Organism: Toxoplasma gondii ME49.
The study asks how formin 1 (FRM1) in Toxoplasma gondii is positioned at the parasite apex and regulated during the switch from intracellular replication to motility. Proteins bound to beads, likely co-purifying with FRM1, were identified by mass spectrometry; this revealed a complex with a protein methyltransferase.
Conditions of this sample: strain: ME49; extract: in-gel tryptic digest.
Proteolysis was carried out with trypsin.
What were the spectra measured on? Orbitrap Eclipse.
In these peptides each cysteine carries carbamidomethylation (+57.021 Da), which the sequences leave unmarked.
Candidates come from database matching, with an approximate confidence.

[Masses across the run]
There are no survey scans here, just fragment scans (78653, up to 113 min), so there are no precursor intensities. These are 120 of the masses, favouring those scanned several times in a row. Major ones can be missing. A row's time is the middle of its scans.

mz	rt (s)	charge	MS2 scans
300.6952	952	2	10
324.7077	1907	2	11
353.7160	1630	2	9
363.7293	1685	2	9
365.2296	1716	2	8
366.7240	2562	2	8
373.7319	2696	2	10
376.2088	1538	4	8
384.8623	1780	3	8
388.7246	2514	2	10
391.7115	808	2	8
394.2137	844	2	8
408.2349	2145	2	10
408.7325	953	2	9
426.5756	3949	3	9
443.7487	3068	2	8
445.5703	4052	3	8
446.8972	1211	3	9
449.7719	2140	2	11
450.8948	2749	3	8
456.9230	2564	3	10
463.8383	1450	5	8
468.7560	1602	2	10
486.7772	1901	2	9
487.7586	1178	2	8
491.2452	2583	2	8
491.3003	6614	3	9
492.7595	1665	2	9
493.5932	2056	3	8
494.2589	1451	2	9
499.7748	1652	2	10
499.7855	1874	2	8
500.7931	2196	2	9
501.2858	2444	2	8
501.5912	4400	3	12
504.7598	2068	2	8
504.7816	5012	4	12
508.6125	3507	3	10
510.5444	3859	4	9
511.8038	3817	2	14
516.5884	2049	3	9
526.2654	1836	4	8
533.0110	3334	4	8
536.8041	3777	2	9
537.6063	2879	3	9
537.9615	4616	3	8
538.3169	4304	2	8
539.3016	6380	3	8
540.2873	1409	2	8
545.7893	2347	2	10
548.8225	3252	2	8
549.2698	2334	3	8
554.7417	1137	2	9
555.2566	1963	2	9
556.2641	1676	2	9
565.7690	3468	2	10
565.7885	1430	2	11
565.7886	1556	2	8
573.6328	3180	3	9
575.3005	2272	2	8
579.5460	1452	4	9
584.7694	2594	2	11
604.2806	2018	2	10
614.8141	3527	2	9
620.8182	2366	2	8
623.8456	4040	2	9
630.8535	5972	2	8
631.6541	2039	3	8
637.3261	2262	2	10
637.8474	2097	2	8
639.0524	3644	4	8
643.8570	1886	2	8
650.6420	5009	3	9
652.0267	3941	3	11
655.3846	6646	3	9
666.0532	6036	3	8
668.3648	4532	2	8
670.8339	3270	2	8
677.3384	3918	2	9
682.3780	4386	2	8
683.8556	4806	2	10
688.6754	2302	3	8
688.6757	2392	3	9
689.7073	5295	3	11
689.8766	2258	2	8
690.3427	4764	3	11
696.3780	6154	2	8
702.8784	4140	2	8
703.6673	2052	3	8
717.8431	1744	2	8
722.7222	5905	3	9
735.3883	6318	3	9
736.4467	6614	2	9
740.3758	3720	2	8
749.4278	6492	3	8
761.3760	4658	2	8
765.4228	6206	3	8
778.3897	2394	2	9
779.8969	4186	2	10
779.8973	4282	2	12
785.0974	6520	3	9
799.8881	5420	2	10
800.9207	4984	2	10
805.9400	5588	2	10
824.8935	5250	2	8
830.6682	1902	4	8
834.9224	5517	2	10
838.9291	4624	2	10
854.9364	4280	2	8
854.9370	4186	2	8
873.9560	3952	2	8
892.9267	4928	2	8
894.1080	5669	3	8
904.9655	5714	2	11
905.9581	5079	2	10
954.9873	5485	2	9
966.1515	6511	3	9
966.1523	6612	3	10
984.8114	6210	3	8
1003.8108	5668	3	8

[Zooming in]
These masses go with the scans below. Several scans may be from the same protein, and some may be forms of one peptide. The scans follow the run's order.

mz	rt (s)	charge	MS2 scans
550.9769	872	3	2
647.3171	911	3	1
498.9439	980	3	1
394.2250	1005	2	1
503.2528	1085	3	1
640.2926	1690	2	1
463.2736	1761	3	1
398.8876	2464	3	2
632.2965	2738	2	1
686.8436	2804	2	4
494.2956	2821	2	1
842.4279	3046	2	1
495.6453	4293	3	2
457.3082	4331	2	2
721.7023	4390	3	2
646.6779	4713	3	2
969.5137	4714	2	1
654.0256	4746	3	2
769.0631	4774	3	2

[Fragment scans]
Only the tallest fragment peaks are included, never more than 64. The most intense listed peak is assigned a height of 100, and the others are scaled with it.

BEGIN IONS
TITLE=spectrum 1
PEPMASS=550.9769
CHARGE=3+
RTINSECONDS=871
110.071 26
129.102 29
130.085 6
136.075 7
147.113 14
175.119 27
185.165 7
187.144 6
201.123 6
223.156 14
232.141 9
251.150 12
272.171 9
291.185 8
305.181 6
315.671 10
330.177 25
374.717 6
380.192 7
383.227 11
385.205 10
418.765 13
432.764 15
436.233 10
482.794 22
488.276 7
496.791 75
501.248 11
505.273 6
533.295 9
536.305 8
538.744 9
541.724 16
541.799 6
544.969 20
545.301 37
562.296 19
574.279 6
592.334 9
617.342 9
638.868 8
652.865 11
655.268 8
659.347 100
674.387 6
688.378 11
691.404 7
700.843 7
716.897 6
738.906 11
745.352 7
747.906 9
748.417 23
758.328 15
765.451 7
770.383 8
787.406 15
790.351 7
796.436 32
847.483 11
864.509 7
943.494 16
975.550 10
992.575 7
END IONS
Identified fragments: y7 at 659.347, b9++ at 496.791, precursor-NH3+++ at 545.301, y1 at 175.119, y7++ at 330.177, b7-NH3 at 748.417, precursor-H2O+++ at 544.969, y6 at 562.296, y10 at 943.494, y8 at 787.406, b8++ at 432.764, b7++ at 383.227, b13++ at 652.865, b15++ at 738.906, b14++ at 688.378, b8-NH3 at 847.483, b9-NH3 at 975.550, y8-H2O++ at 385.205, b5-NH3 at 592.334, b12++ at 617.342, y15++ at 747.906, b10-H2O++ at 536.305, y8-NH3 at 770.383, b6-NH3 at 691.404, b9 at 992.575, b8 at 864.509, b9-NH3++ at 488.276, b7 at 765.451, b5++ at 305.181, b7-NH3++ at 374.717, y5 at 505.273
Interpretation: RRPQAVGVQPGSAATR (confidence 99%)
From: non-specific serine/threonine protein kinase (ROP37, A0A125YK14)

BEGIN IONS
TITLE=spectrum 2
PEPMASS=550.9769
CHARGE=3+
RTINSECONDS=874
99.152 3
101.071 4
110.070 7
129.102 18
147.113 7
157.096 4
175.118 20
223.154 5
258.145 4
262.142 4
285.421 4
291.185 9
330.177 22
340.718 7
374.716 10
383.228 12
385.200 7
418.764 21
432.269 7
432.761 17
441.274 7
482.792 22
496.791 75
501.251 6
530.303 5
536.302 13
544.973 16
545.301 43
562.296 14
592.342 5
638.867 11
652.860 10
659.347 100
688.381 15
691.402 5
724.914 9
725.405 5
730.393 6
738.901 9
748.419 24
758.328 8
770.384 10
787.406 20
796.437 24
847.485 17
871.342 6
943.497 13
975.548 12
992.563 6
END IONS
The same precursor as scan 1 and at about the same time. Shared peaks include that scan's b14++, b15++, y1, y6, y7, y7++, y8 and y10.
Identified fragments: y7 at 659.347, b9++ at 496.791, precursor-NH3+++ at 545.301, b7-NH3 at 748.419, y7++ at 330.177, y8 at 787.406, y1 at 175.118, internal-VG-CO at 129.102, b8-NH3 at 847.485, b8++ at 432.761, precursor-H2O+++ at 544.973, b14++ at 688.381, y6 at 562.296, y10 at 943.497, b9-NH3 at 975.548, b7++ at 383.228, b7-NH3++ at 374.716, y8-NH3 at 770.384, b13++ at 652.860, b15++ at 738.901, y8-H2O++ at 385.200, b9 at 992.563, b15-NH3++ at 730.393, b6-NH3 at 691.402, Q immonium at 101.071, internal-VG at 157.096
Interpretation: RRPQAVGVQPGSAATR (confidence 99%)
From: non-specific serine/threonine protein kinase (ROP37, A0A125YK14)

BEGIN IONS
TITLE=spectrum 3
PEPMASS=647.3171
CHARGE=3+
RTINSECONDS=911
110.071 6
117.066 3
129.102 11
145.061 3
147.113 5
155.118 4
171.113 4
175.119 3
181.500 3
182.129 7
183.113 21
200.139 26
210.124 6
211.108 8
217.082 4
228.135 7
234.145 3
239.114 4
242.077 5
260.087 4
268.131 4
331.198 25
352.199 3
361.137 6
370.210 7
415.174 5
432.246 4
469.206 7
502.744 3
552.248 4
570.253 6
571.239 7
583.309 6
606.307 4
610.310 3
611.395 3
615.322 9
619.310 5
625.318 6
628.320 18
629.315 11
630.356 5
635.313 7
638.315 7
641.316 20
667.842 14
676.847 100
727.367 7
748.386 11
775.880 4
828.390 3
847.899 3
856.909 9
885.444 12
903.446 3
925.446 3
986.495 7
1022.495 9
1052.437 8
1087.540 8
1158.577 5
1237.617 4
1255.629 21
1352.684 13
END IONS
Identified fragments: y13++ at 676.847, a2 at 200.139, y3 at 331.198, y12 at 1255.629, precursor-H2O+++ at 641.316, y12++ at 628.320, y13-H2O++ at 667.842, y13 at 1352.684, y8 at 885.444, y7 at 748.386, y1-H2O at 129.102, y17++ at 856.909, b2-NH3 at 211.108, y10 at 1087.540, y9 at 986.495, b6-NH3 at 571.239, y14++ at 727.367, b2 at 228.135, b5-H2O at 469.206, b6-H2O at 570.253, H immonium at 110.071, internal-GSDT at 361.137, b2-H2O at 210.124, y11 at 1158.577, y1 at 147.113, internal-GSD-H2O at 242.077, y12-H2O++ at 619.310, y4 at 432.246, y12-H2O at 1237.617, y15-H2O++ at 775.880, b3-NH3 at 268.131, internal-TH at 239.114, internal-GSD at 260.087, internal-DT at 217.082, y17-H2O++ at 847.899, internal-GS-CO at 117.066, y2 at 234.145, internal-GS at 145.061
Interpretation: QVGSDTPPATTHTSQTPSK (confidence 99%)
From: non-specific serine/threonine protein kinase (ROP37, A0A125YK14)

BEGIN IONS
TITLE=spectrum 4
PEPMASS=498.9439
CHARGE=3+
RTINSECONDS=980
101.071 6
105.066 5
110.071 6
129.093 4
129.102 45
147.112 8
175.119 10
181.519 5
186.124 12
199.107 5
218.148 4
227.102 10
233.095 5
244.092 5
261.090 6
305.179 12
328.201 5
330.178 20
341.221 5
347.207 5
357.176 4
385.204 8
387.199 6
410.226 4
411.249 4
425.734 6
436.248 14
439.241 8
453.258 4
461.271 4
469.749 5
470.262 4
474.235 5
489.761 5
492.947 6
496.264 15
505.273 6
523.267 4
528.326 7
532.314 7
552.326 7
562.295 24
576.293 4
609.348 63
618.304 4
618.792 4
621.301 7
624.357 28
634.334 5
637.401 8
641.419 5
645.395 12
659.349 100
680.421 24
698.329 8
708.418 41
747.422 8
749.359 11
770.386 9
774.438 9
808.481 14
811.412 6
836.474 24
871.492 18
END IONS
Against scan 1, the neutral mass is about 156.10 Da lighter. Recurring here: scan 1's y1, y5, y6, y7 and y7++. Moved by the same mass, divided by the ion's charge: scan 1's b7 to 609.348 (b6 here), b7++ to 305.179 (b6++ here), b8 to 708.418 (b7 here), b9 to 836.474 (b8 here).
Identified fragments: y7 at 659.349, b6 at 609.348, b7 at 708.418, y6 at 562.295, b8 at 836.474, a7 at 680.421, y7++ at 330.178, a8 at 808.481, b6++ at 305.179, y1 at 175.119, y8-NH3 at 770.386, y8-H2O++ at 385.204, b5 at 552.326, y5 at 505.273, Q immonium at 101.071, y3 at 347.207, b4 at 453.258, b8-NH3++ at 410.226
Interpretation: RPQAVGVQPGSAATR (confidence 99%)
From: non-specific serine/threonine protein kinase (ROP37, A0A125YK14)
Likely co-fragmented peptide: RNPAGKPELAGVSAK [z=3] - y1 at 147.112, y2 at 218.148, b4 at 439.241, y5 at 461.271, b5 at 496.264, y6 at 532.314, b6 at 624.357, y7 at 645.395, y8 at 774.438, y9 at 871.492

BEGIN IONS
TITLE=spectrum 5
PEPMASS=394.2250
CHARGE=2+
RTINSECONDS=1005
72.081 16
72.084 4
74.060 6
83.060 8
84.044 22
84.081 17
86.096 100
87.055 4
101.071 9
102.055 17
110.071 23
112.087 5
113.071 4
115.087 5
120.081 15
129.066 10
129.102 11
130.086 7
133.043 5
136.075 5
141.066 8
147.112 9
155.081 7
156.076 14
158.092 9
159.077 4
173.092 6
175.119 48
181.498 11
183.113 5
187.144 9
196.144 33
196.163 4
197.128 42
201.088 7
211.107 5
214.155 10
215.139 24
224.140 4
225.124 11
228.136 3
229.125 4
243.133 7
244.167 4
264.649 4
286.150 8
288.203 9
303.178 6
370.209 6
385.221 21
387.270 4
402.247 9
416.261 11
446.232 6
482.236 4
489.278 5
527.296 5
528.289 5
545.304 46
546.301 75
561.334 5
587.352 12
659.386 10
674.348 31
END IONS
Identified fragments: L/I immonium at 86.096, y5 at 546.301, y1 at 175.119, Q-NH3 immonium at 84.044, precursor-H2O++ at 385.221, b2-NH3 at 225.124, a2 at 214.155, y6 at 659.386, y3 at 402.247, a1 at 101.071, y2 at 288.203, y1-NH3 at 158.092, y4 at 489.278, R-NH3 immonium at 112.087, y5-H2O at 528.289, b2-H2O at 224.140, y5-H2O++ at 264.649, N immonium at 87.055, b5-H2O at 482.236
Interpretation: QLGSNLR (confidence 99%)
From: non-specific serine/threonine protein kinase (ROP37, A0A125YK14)

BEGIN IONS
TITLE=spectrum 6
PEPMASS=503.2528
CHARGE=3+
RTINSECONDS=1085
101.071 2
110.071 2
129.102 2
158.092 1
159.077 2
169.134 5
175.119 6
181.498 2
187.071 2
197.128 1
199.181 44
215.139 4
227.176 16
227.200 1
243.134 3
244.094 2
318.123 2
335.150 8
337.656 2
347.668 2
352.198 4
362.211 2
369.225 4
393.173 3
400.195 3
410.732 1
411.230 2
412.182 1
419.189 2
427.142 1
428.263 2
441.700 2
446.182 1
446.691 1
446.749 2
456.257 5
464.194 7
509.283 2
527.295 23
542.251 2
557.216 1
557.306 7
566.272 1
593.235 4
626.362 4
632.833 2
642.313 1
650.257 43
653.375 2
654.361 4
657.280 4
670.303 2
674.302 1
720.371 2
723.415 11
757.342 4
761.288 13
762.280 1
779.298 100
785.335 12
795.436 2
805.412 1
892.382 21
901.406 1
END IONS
Identified fragments: y5 at 527.295, b6 at 785.335, y7 at 723.415, y1 at 175.119, y4 at 456.257, y3 at 369.225, b5 at 657.280, y3-NH3 at 352.198, a6 at 757.342, y6 at 626.362, b6++ at 393.173, b3 at 400.195, Q immonium at 101.071, y5-H2O at 509.283, b2 at 244.094, b7++ at 441.700, internal-QRPC at 542.251, y11++ at 632.833, y7++ at 362.211, y1-NH3 at 158.092
Interpretation: DQRPCQPVASPPR (confidence 99%)
From: non-specific serine/threonine protein kinase (ROP37, A0A125YK14)

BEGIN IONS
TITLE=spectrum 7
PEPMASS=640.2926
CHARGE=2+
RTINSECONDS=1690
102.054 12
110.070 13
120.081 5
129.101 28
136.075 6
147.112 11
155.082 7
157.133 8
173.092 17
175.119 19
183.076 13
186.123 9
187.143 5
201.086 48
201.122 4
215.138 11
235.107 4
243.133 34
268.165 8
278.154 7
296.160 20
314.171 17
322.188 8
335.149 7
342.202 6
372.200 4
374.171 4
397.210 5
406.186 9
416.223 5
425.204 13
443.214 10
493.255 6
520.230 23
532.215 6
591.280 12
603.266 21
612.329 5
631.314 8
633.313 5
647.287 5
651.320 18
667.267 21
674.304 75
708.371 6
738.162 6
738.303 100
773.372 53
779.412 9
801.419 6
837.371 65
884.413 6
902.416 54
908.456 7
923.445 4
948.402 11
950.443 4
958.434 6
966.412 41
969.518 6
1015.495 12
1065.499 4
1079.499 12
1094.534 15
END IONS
Identified fragments: y6 at 738.303, y6-CH4SO at 674.304, y7 at 837.371, y8-CH4SO at 902.416, y7-CH4SO at 773.372, b2 at 201.086, y8 at 966.412, internal-LE at 243.133, y4 at 520.230, y5 at 667.267, y5-CH4SO at 603.266, b3-H2O at 296.160, y1 at 175.119, b3 at 314.171, a2 at 173.092, b2-H2O at 183.076, b4-H2O at 425.204, y9 at 1079.499, a1 at 102.054, y9-CH4SO at 1015.495, internal-LE-CO at 215.138, y8-H2O at 948.402, b4 at 443.214, y3 at 406.186, y2 at 335.149, internal-LEV at 342.202
Interpretation: EALEVAM[Oxidation]NACR (confidence 99%)
From: methionine--tRNA ligase (TGME49_289300, S8G878)

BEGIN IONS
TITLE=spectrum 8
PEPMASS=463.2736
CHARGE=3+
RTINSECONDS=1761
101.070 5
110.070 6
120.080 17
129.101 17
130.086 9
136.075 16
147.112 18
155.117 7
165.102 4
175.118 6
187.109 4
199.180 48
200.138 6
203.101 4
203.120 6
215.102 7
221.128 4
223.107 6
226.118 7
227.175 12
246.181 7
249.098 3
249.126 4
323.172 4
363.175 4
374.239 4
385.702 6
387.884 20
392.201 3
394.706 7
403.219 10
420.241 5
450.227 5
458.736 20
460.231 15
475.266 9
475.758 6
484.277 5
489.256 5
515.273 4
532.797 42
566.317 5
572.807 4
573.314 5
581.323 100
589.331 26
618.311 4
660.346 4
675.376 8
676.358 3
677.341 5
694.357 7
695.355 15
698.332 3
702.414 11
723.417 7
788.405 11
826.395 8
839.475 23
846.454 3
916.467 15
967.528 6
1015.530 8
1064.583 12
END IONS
Identified fragments: y10++ at 581.323, a2 at 199.180, y9++ at 532.797, y5 at 589.331, y7 at 839.475, y10+++ at 387.884, y1 at 147.112, y1-H2O at 129.101, internal-PPQH at 460.231, b2 at 227.175, y9 at 1064.583, y6 at 702.414, y1-NH3 at 130.086, y8-H2O++ at 475.266, y2 at 246.181, internal-PQ at 226.118, H immonium at 110.070, y8-NH3++ at 475.758, y8 at 967.528, y7++ at 420.241, internal-PPQHI at 573.314, Q immonium at 101.070, y3 at 374.239, internal-PPQHIS at 660.346, internal-PQH at 363.175, y10-NH3++ at 572.807, internal-PPQ at 323.172
Interpretation: ILPPQHISQQVK (confidence 99%)
From: non-specific serine/threonine protein kinase (ROP37, A0A125YK14)

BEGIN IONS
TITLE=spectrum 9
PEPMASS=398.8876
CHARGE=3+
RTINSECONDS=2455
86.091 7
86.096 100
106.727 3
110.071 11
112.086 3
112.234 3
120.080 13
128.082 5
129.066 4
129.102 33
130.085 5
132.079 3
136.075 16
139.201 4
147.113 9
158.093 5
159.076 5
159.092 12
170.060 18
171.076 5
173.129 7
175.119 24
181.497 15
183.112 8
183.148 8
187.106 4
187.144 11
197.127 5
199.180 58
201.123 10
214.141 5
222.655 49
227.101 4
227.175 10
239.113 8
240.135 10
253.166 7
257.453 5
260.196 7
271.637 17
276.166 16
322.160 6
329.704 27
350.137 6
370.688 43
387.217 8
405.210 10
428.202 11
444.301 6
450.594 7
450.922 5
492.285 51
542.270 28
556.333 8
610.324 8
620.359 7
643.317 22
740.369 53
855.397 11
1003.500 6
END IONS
Identified fragments: L/I immonium at 86.096, a2 at 199.180, y6 at 740.369, y6++ at 370.688, y4 at 542.270, y1 at 175.119, y5 at 643.317, y4++ at 271.637, y2 at 276.166, y7++ at 428.202, y7 at 855.397, H immonium at 110.071, b2 at 227.175, y3 at 405.210, internal-TH at 239.113, y5++ at 322.160, y1-NH3 at 158.093, R-NH3 immonium at 112.086
Interpretation: LLLDPTHETR (confidence 99%)
From: non-specific serine/threonine protein kinase (ROP37, A0A125YK14)

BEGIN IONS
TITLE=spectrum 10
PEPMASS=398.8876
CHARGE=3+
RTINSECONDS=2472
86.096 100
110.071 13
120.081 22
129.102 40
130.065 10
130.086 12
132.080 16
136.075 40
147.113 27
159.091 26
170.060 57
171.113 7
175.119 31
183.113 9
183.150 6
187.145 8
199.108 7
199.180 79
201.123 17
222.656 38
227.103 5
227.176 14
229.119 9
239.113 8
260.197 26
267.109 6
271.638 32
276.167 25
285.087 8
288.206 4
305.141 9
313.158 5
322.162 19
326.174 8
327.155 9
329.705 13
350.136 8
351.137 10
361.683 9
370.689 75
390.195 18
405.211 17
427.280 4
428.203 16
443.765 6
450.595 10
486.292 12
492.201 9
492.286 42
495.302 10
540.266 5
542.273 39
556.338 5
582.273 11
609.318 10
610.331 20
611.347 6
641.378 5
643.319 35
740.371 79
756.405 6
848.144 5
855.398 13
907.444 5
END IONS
Same precursor as scan 9 and at about the same time. Recurring here: that scan's y4, y4++, y5, y5++, y6, y6++, y7 and y7++.
Identified fragments: L/I immonium at 86.096, y6 at 740.371, a2 at 199.180, y6++ at 370.689, y4 at 542.273, y5 at 643.319, y4++ at 271.638, y1 at 175.119, y2 at 276.167, y5++ at 322.162, y3 at 405.211, internal-LD-CO at 201.123, y7++ at 428.203, b2 at 227.176, H immonium at 110.071, y7 at 855.398, y6-H2O++ at 361.683, internal-LD at 229.119, internal-TH at 239.113, internal-LDP at 326.174, internal-PT at 199.108, internal-PT-CO at 171.113, internal-HE at 267.109, y5-H2O++ at 313.158
Interpretation: LLLDPTHETR (confidence 99%)
From: non-specific serine/threonine protein kinase (ROP37, A0A125YK14)

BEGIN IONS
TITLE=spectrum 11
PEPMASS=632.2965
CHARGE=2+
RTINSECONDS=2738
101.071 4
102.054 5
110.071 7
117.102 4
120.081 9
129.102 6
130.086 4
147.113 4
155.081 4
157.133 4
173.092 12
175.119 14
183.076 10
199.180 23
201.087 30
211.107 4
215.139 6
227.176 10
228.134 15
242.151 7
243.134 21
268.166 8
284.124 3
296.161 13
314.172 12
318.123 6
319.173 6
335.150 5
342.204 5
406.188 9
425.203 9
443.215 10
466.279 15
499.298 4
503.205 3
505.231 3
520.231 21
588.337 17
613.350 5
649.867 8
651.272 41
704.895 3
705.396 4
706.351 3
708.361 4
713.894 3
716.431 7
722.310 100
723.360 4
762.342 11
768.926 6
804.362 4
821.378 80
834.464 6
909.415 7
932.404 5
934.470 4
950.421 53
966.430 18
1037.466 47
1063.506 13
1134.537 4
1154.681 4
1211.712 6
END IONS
Against scan 7, this peptide measures about 15.99 Da lighter. Recurring here: that scan's b2, b3, b4, y1, y2, y3 and y4. Shifted by that mass: scan 7's y5 to 651.272, y6 to 722.310, y7 to 821.378, y8 to 950.421, y9 to 1063.506.
Identified fragments: y6 at 722.310, y7 at 821.378, y8 at 950.421, y5 at 651.272, b2 at 201.087, y4 at 520.231, internal-LE at 243.134, y1 at 175.119, y9 at 1063.506, b3-H2O at 296.161, b3 at 314.172, a2 at 173.092, b4 at 443.215, b2-H2O at 183.076, b4-H2O at 425.203, y3 at 406.188, internal-LE-CO at 215.139, y2-NH3 at 318.123, a1 at 102.054, internal-LEV at 342.204, y8-H2O at 932.404, y2 at 335.150, y10 at 1134.537, y4-NH3 at 503.205
Interpretation: EALEVAMNACR (confidence 99%)
From: methionine--tRNA ligase (TGME49_289300, S8G878)

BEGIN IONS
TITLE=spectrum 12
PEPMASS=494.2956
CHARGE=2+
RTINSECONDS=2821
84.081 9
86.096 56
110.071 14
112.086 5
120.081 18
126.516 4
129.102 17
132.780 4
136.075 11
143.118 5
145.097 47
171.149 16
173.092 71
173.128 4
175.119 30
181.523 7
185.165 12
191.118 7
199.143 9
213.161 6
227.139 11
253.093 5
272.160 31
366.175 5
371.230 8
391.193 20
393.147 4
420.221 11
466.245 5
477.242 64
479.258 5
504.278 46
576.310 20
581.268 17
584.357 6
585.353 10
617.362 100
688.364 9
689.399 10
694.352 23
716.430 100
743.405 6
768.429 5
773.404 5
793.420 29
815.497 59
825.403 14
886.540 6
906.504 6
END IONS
Identified fragments: y6 at 716.430, y5 at 617.362, b2 at 173.092, y7 at 815.497, L/I immonium at 86.096, a2 at 145.097, y4 at 504.278, b3 at 272.160, y1 at 175.119, y3 at 391.193, internal-VV-CO at 171.149, internal-VL-CO at 185.165, internal-VV at 199.143, b4 at 371.230, internal-VL at 213.161, y8 at 886.540, R-NH3 immonium at 112.086
Interpretation: TAVVLLSER (confidence 99%)
From: methionine--tRNA ligase (TGME49_289300, S8G878)

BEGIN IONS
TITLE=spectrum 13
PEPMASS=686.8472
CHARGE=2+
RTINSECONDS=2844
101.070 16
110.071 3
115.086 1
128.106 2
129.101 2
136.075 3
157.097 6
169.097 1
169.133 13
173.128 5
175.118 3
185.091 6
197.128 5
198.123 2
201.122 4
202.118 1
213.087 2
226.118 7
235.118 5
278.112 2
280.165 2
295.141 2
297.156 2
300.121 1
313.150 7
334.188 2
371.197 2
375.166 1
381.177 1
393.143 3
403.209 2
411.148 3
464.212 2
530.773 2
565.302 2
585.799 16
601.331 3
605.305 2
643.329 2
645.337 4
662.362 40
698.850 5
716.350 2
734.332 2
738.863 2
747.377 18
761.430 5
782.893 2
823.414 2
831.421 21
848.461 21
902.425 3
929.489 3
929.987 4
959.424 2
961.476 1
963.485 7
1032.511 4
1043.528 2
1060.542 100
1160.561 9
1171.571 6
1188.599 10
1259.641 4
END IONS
Identified fragments: y9 at 1060.542, y5 at 662.362, y7 at 848.461, y10-H2O++ at 585.799, Q immonium at 101.070, internal-VP-CO at 169.133, y10 at 1188.599, y8 at 963.485, b3 at 313.150, internal-PQ at 226.118, b2 at 185.091, y10-NH3 at 1171.571, a2 at 157.097, y6 at 761.430, internal-VP at 197.128, y5-NH3 at 645.337, y1 at 175.118, Y immonium at 136.075, y9++ at 530.773, y11++ at 643.329, internal-PQ-CO at 198.123, b3-H2O at 295.141, internal-PD at 213.087, internal-YN at 278.112, y4 at 565.302, internal-PYN at 375.166
Interpretation: SPQPDSVPYNLR (confidence 99%)
From: non-specific serine/threonine protein kinase (ROP37, A0A125YK14)

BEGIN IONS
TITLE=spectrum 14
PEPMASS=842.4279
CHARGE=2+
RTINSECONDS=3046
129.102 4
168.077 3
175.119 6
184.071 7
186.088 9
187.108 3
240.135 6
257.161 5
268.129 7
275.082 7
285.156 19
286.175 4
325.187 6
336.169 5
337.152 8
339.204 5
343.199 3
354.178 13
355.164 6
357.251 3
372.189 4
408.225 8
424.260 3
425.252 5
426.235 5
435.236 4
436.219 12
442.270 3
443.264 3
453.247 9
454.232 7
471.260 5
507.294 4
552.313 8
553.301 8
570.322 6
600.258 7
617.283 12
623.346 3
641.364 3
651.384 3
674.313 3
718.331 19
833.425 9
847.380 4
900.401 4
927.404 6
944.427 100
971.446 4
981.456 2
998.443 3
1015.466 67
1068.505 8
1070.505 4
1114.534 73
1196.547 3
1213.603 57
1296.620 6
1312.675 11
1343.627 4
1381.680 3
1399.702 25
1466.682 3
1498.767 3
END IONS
Identified fragments: y8 at 944.427, y10 at 1114.534, y9 at 1015.466, y11 at 1213.603, y13 at 1399.702, b3 at 285.156, y6 at 718.331, b4-H2O at 354.178, y5 at 617.283, y12 at 1312.675, b2 at 186.088, b5-H2O at 453.247, precursor-H2O++ at 833.425, b6-NH3 at 553.301, b6-H2O at 552.313, b3-NH3 at 268.129, y5-NH3 at 600.258, b5-NH3 at 454.232, b4-NH3 at 355.164, y8-NH3 at 927.404, b6 at 570.322, y1 at 175.119, b5 at 471.260, a3 at 257.161, y7 at 847.380, b4 at 372.189, internal-VSV at 286.175, y9-NH3 at 998.443, internal-GVSV at 343.199, internal-VS at 187.108, y14 at 1498.767, b2-H2O at 168.077, b7-H2O at 651.384, a5 at 443.264, y13-H2O at 1381.680
Interpretation: QGVSVVVAPETPCQGR (confidence 99%)
From: methionine--tRNA ligase (TGME49_289300, S8G878)

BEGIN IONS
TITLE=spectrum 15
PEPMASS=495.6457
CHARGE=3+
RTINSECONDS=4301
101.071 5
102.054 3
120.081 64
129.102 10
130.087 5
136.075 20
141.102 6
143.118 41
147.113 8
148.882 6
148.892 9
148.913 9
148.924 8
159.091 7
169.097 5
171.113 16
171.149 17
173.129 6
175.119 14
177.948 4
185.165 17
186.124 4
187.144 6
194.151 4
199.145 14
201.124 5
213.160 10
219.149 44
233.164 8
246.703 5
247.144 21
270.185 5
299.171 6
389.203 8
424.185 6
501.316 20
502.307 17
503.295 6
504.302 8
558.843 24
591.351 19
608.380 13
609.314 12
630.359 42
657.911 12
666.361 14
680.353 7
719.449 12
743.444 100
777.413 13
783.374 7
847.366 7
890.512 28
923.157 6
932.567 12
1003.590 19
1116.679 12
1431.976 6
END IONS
Identified fragments: F immonium at 120.081, a2 at 143.118, y10++ at 558.843, y5 at 591.351, y9 at 1003.590, y9++ at 502.307, b2 at 171.113, y11++ at 608.380, y12++ at 657.911, y8 at 932.567, y6 at 719.449, y10 at 1116.679, y1-H2O at 129.102, y1 at 147.113, internal-LAN at 299.171, y1-NH3 at 130.087, b3 at 270.185
Interpretation: AVVVLANVKPFTVK (confidence 99%)
From: methionine--tRNA ligase (TGME49_289300, S8G878)

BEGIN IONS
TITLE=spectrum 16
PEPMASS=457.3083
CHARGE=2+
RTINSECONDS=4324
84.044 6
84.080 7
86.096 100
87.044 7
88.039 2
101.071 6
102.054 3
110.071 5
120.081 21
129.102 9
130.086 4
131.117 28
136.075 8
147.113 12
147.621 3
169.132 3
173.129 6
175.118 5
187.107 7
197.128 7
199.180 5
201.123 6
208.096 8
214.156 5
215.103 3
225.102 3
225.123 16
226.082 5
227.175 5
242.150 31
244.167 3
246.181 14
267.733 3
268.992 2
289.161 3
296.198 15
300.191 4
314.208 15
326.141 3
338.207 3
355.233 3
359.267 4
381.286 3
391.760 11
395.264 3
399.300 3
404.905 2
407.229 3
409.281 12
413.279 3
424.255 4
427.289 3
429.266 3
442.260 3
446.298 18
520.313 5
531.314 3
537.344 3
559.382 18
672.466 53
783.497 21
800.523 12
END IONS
Identified fragments: L/I immonium at 86.096, y6 at 672.466, b2 at 242.150, y7-NH3 at 783.497, y4 at 446.298, y5 at 559.382, b2-NH3 at 225.123, internal-LIS at 314.208, internal-LIS-H2O at 296.198, y2 at 246.181, y7 at 800.523, y1 at 147.113, y7-H2O++ at 391.760, y1-H2O at 129.102, K-NH3 immonium at 84.080, Q immonium at 101.071, Q-NH3 immonium at 84.044, internal-IS-CO at 173.129, internal-IS at 201.123, internal-LI-CO at 199.180, internal-LI at 227.175, a2 at 214.156, y1-NH3 at 130.086, y3 at 359.267, internal-SIV at 300.191, b3 at 355.233, internal-ISIV at 413.279, b3-NH3 at 338.207, b5-H2O at 537.344, internal-LISI at 427.289, y4-NH3 at 429.266
Interpretation: LQLISIVK (confidence 99%)
From: non-specific serine/threonine protein kinase (ROP37, A0A125YK14)

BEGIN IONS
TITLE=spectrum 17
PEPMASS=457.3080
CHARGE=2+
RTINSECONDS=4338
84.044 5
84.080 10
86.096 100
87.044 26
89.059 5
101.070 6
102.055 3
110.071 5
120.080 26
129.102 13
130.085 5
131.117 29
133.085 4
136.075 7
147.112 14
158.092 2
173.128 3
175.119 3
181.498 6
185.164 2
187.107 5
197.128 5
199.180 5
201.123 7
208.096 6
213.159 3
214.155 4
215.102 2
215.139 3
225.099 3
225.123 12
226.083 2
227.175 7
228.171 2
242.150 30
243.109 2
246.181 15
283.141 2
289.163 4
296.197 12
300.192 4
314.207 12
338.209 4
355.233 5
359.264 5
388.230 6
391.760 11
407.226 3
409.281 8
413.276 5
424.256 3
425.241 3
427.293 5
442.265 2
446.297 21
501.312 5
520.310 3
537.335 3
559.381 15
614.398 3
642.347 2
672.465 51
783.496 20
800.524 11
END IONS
The same precursor as scan 16 and at about the same time. The peaks in common include scan 16's b3, y1, y2, y3, y4, y5, y6 and y7.
Identified fragments: L/I immonium at 86.096, y6 at 672.465, b2 at 242.150, y4 at 446.297, y7-NH3 at 783.496, y2 at 246.181, y5 at 559.381, y1 at 147.112, y1-H2O at 129.102, internal-LIS-H2O at 296.197, b2-NH3 at 225.123, internal-LIS at 314.207, y7 at 800.524, y7-H2O++ at 391.760, K-NH3 immonium at 84.080, internal-LI at 227.175, internal-IS at 201.123, Q immonium at 101.070, internal-ISIV at 413.276, internal-LI-CO at 199.180, b3 at 355.233, y1-NH3 at 130.085, Q-NH3 immonium at 84.044, y3 at 359.264, internal-LISI at 427.293, a2 at 214.155, internal-SIV at 300.192, b3-NH3 at 338.209, internal-IS-CO at 173.128, internal-IV at 213.159, b5-H2O at 537.335, y4-NH3++ at 215.139, y2-H2O at 228.171, internal-IV-CO at 185.164, internal-QLIS at 442.265
Interpretation: LQLISIVK (confidence 99%)
From: non-specific serine/threonine protein kinase (ROP37, A0A125YK14)

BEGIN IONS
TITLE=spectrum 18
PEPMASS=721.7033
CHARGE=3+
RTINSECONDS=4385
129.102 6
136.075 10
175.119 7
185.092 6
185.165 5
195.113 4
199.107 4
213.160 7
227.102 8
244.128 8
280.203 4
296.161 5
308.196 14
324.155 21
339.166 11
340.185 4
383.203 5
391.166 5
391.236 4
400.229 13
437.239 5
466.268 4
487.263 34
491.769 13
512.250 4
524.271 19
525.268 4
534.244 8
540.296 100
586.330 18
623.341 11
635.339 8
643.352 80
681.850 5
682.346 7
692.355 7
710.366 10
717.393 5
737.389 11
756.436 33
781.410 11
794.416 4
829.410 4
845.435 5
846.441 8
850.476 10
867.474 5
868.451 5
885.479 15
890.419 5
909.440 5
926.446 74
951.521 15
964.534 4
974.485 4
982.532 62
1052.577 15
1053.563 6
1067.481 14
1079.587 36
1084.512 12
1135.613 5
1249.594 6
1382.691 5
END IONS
Identified fragments: y10++ at 540.296, y6 at 643.352, y9 at 982.532, y10 at 1079.587, y4 at 487.263, y7 at 756.436, internal-PPE at 324.155, internal-PPITD at 524.271, y5 at 586.330, y8 at 885.479, internal-PPI at 308.196, y3 at 400.229, y9++ at 491.769, b11 at 1084.512, b8 at 781.410, internal-PPITDV at 623.341, internal-PE at 227.102, y1 at 175.119, b7 at 682.346, internal-SP at 185.092, y3-NH3 at 383.203, internal-PPEL at 437.239, y13 at 1382.691, y8-H2O at 867.474, b5 at 466.268, internal-PP at 195.113, internal-PEL at 340.185, internal-PE-CO at 199.107
Interpretation: ASPPITDVSTDPPELGVSPQR (confidence 99%)
From: non-specific serine/threonine protein kinase (ROP37, A0A125YK14)
Likely co-fragmented peptide: SGVM[Oxidation]TTLTQVFSR [z=2] - b3 at 244.128, b4 at 391.166, y6 at 737.389, y7 at 850.476, y8 at 951.521, y9 at 1052.577

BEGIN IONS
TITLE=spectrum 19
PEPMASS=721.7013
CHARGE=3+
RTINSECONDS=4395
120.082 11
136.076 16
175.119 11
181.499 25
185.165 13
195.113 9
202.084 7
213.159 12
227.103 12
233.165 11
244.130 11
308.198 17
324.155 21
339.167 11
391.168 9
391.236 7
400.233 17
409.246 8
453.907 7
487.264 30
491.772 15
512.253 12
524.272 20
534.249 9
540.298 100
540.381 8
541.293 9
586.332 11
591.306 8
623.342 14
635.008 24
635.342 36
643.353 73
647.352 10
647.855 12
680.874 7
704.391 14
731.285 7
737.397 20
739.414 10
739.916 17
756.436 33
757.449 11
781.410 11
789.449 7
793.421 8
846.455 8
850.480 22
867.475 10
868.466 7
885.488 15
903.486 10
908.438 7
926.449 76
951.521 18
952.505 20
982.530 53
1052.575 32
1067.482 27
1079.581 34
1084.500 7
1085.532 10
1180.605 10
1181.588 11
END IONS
The same precursor as scan 18 and at about the same time. Shared peaks include that scan's y5, y6, y7, y8, y9, y9++, y10 and y10++.
Identified fragments: y10++ at 540.298, y6 at 643.353, y9 at 982.530, y10 at 1079.581, y7 at 756.436, y4 at 487.264, internal-PPE at 324.155, internal-PPITD at 524.272, y3 at 400.233, internal-PPI at 308.198, y9++ at 491.772, y8 at 885.488, internal-PPITDV at 623.342, y5 at 586.332, b8 at 781.410, b12 at 1181.588, y1 at 175.119, y8-H2O at 867.475, y7-NH3 at 739.414, internal-PPIT at 409.246, y8-NH3 at 868.466, b11 at 1084.500
Interpretation: ASPPITDVSTDPPELGVSPQR (confidence 99%)
From: non-specific serine/threonine protein kinase (ROP37, A0A125YK14)
Likely co-fragmented peptide: SGVM[Oxidation]TTLTQVFSR [z=2] - b3 at 244.130, b4 at 391.168, y6 at 737.397, y7 at 850.480, y9 at 1052.575

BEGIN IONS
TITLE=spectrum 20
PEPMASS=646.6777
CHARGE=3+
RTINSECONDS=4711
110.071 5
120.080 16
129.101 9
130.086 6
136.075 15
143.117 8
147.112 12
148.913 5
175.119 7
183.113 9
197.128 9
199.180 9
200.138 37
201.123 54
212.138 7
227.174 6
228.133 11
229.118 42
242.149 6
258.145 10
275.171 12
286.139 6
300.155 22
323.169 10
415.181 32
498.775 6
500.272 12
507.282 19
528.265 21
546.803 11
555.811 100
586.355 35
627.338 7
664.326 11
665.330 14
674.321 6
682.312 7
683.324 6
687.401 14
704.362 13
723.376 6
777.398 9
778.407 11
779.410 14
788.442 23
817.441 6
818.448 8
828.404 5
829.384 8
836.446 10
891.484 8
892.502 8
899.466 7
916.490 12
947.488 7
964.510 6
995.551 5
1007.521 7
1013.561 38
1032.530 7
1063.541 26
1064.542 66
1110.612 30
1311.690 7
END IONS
Identified fragments: y10++ at 555.811, a2 at 201.123, b2 at 229.118, y9 at 1013.561, y5 at 586.355, b4 at 415.181, y10 at 1110.612, y7 at 788.442, b3 at 300.155, b5 at 528.265, y9++ at 507.282, y6 at 687.401, a5 at 500.272, y1 at 147.112, y2 at 275.171, y10-H2O++ at 546.803, y2-NH3 at 258.145, internal-PPQ at 323.169, y1-H2O at 129.101, y13 at 1311.690, b6 at 627.338, y1-NH3 at 130.086, y9-NH3++ at 498.775, internal-IQ at 242.149, b9 at 828.404, y9-H2O at 995.551
Interpretation: DLADLVGGSPPQTTPTIQK (confidence 99%)
From: non-specific serine/threonine protein kinase (ROP37, A0A125YK14)

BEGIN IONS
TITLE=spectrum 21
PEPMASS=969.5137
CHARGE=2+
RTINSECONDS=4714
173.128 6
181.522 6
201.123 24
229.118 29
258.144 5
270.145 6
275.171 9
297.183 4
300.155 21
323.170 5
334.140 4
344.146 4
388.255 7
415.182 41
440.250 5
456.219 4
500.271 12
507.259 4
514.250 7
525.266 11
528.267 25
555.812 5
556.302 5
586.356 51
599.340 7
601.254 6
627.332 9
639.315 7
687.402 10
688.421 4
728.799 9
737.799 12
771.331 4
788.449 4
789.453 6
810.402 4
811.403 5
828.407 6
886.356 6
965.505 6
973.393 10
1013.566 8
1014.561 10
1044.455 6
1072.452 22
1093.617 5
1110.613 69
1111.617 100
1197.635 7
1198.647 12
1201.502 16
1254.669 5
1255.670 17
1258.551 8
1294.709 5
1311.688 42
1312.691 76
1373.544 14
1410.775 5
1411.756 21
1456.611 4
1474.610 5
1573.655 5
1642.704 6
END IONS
Same neutral mass as scan 20, at another charge and at about the same time. Recurring here: scan 20's y2, y5, y6, y7, y9, y10, y10++ and y13.
Identified fragments: y10 at 1110.613, y5 at 586.356, y13 at 1311.688, b4 at 415.182, b2 at 229.118, b5 at 528.267, a2 at 201.123, b3 at 300.155, a5 at 500.271, internal-PPQTT at 525.266, y6 at 687.402, y9 isotope at 1014.561, y2 at 275.171, b6 at 627.332, y9 at 1013.566, y11 at 1197.635, a6 at 599.340, y3 at 388.255, b9 at 828.407, y2-NH3 at 258.144, internal-PTIQ at 440.250, internal-PPQ at 323.170, y10++ at 555.812, y12 at 1254.669, b9-H2O at 810.402, y7 at 788.449
Interpretation: DLADLVGGSPPQTTPTIQK (confidence 99%)
From: non-specific serine/threonine protein kinase (ROP37, A0A125YK14)
Likely co-fragmented peptide: RPSDAEDDSVEGDTVSLF [z=2] - b4 at 456.219, b7 at 771.331, b8 at 886.356, b10 at 1072.452, b11 at 1201.502, b13 at 1373.544, b15 at 1573.655

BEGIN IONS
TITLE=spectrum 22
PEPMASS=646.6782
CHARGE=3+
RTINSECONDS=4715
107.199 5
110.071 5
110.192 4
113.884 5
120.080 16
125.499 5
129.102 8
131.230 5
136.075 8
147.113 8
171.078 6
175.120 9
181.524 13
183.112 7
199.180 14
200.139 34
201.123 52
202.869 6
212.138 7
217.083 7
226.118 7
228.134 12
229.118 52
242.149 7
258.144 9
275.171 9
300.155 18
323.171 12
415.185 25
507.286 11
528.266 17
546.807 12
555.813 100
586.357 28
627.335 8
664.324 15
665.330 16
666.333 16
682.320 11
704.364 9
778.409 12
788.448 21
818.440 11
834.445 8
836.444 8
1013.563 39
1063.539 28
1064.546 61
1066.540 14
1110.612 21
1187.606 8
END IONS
Same neutral mass as scan 21, in a different charge state and at about the same time. The peaks in common include scan 21's b5, b6, y2, y5, y7, y9, y10 and y10++.
Identified fragments: y10++ at 555.813, b2 at 229.118, a2 at 201.123, y9 at 1013.563, y5 at 586.357, b4 at 415.185, y7 at 788.448, y10 at 1110.612, b3 at 300.155, b5 at 528.266, y10-H2O++ at 546.807, internal-PPQ at 323.171, y9++ at 507.286, y2-NH3 at 258.144, y2 at 275.171, y1 at 147.113, b6 at 627.335, y1-H2O at 129.102, internal-IQ at 242.149, internal-PQ at 226.118
Interpretation: DLADLVGGSPPQTTPTIQK (confidence 99%)
From: non-specific serine/threonine protein kinase (ROP37, A0A125YK14)

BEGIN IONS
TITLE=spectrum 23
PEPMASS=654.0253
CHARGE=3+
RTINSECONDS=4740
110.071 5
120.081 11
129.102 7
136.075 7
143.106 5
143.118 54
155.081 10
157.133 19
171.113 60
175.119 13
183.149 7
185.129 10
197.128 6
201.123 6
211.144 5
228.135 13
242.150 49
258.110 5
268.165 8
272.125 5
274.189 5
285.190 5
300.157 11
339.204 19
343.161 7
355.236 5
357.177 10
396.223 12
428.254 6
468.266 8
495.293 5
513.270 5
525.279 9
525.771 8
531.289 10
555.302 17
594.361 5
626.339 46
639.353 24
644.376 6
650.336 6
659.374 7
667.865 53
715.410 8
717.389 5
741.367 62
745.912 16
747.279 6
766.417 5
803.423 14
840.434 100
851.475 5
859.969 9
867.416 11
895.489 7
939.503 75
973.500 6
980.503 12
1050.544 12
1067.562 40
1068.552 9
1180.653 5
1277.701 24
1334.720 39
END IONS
Identified fragments: y8 at 840.434, y9 at 939.503, y7 at 741.367, b2 at 171.113, a2 at 143.118, y13++ at 667.865, b3 at 242.150, y10 at 1067.562, b14 at 1334.720, y12++ at 639.353, y12 at 1277.701, internal-PLQ at 339.204, internal-AL-CO at 157.133, y5 at 555.302, y15++ at 745.912, y16++ at 803.423, internal-QV at 228.135, y1 at 175.119, y10-NH3 at 1050.544, internal-GPLQ at 396.223, internal-ALD at 300.157, internal-GP at 155.081, internal-AL at 185.129, internal-ALDG at 357.177, y10-H2O++ at 525.279, y17++ at 859.969, y4 at 468.266, internal-GPL at 268.165, y10-NH3++ at 525.771, y18++ at 895.489, internal-PL-CO at 183.149, y11 at 1180.653, internal-DGV at 272.125, y14++ at 717.389, y2 at 274.189, H immonium at 110.071, b4 at 355.236, internal-PL at 211.144
Interpretation: AVALDGVGPLQVVDASGHVR (confidence 99%)
From: methionine--tRNA ligase (TGME49_289300, S8G878)

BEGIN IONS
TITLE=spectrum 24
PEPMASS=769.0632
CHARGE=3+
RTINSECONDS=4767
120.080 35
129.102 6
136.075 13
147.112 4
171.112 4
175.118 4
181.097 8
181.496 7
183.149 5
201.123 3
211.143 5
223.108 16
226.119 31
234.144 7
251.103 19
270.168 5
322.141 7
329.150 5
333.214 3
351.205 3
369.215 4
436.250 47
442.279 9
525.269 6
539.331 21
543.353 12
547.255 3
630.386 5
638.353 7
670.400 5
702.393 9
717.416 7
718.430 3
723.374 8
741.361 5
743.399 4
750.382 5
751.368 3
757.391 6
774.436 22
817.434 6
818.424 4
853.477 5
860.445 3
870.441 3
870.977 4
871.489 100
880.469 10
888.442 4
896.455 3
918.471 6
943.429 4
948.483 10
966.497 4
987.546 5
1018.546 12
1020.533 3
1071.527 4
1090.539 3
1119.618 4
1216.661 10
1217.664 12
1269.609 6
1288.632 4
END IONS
Identified fragments: y9 at 871.489, y9++ at 436.250, F immonium at 120.080, internal-PQ at 226.119, y8 at 774.436, b2 at 251.103, a2 at 223.108, Y immonium at 136.075, y5 at 543.353, y10 at 1018.546, y12 isotope at 1217.664, y12 at 1216.661, y2 at 234.144, y7 at 717.416, b3 at 322.141, b7 at 757.391, b13-H2O at 1269.609, y1-H2O at 129.102, y6 at 630.386, internal-PL-CO at 183.149, internal-PL at 211.143, y9-H2O at 853.477, y1 at 147.112, internal-PLGT at 369.215, b11-H2O at 1071.527, y11 at 1119.618, internal-LG at 171.112, y18-H2O++ at 870.977, b5 at 547.255, y3 at 333.214
Interpretation: SYAPQPLGTSSPTFPGSSPLVSK (confidence 99%)
From: non-specific serine/threonine protein kinase (ROP37, A0A125YK14)

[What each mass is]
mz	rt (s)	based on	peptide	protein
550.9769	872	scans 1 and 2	RRPQAVGVQPGSAATR	ROP37
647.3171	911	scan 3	QVGSDTPPATTHTSQTPSK	ROP37
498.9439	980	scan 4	RPQAVGVQPGSAATR	ROP37
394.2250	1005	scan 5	QLGSNLR	ROP37
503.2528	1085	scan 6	DQRPCQPVASPPR	ROP37
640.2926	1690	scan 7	EALEVAM[Oxidation]NACR	methionine--tRNA ligase (S8G878)
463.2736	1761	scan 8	ILPPQHISQQVK	ROP37
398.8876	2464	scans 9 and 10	LLLDPTHETR	ROP37
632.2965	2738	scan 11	EALEVAMNACR	methionine--tRNA ligase (S8G878)
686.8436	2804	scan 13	SPQPDSVPYNLR	ROP37
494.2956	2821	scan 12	TAVVLLSER	methionine--tRNA ligase (S8G878)
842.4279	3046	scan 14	QGVSVVVAPETPCQGR	methionine--tRNA ligase (S8G878)
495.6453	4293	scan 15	AVVVLANVKPFTVK	methionine--tRNA ligase (S8G878)
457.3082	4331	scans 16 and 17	LQLISIVK	ROP37
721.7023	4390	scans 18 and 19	ASPPITDVSTDPPELGVSPQR	ROP37
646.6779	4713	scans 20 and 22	DLADLVGGSPPQTTPTIQK	ROP37
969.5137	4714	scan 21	DLADLVGGSPPQTTPTIQK	ROP37
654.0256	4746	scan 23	AVALDGVGPLQVVDASGHVR	methionine--tRNA ligase (S8G878)
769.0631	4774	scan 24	SYAPQPLGTSSPTFPGSSPLVSK	ROP37

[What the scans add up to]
- Scans 1, 2, 3, 4, 5, 6, 8, 9, 10, 13, 16, 17, 18, 19, 20, 21, 22 and 24: 12 peptides of non-specific serine/threonine protein kinase (ROP37, A0A125YK14). These scans cover residues 130-157, 168-174, 240-294, 324-363, 378-389 and 740-757 of its 776 residues.
- Scans 7, 11, 12, 14, 15 and 23: 5 peptides of methionine--tRNA ligase (TGME49_289300, S8G878). These scans cover residues 677-687, 827-835, 847-860 and 936-971 of its 976 residues.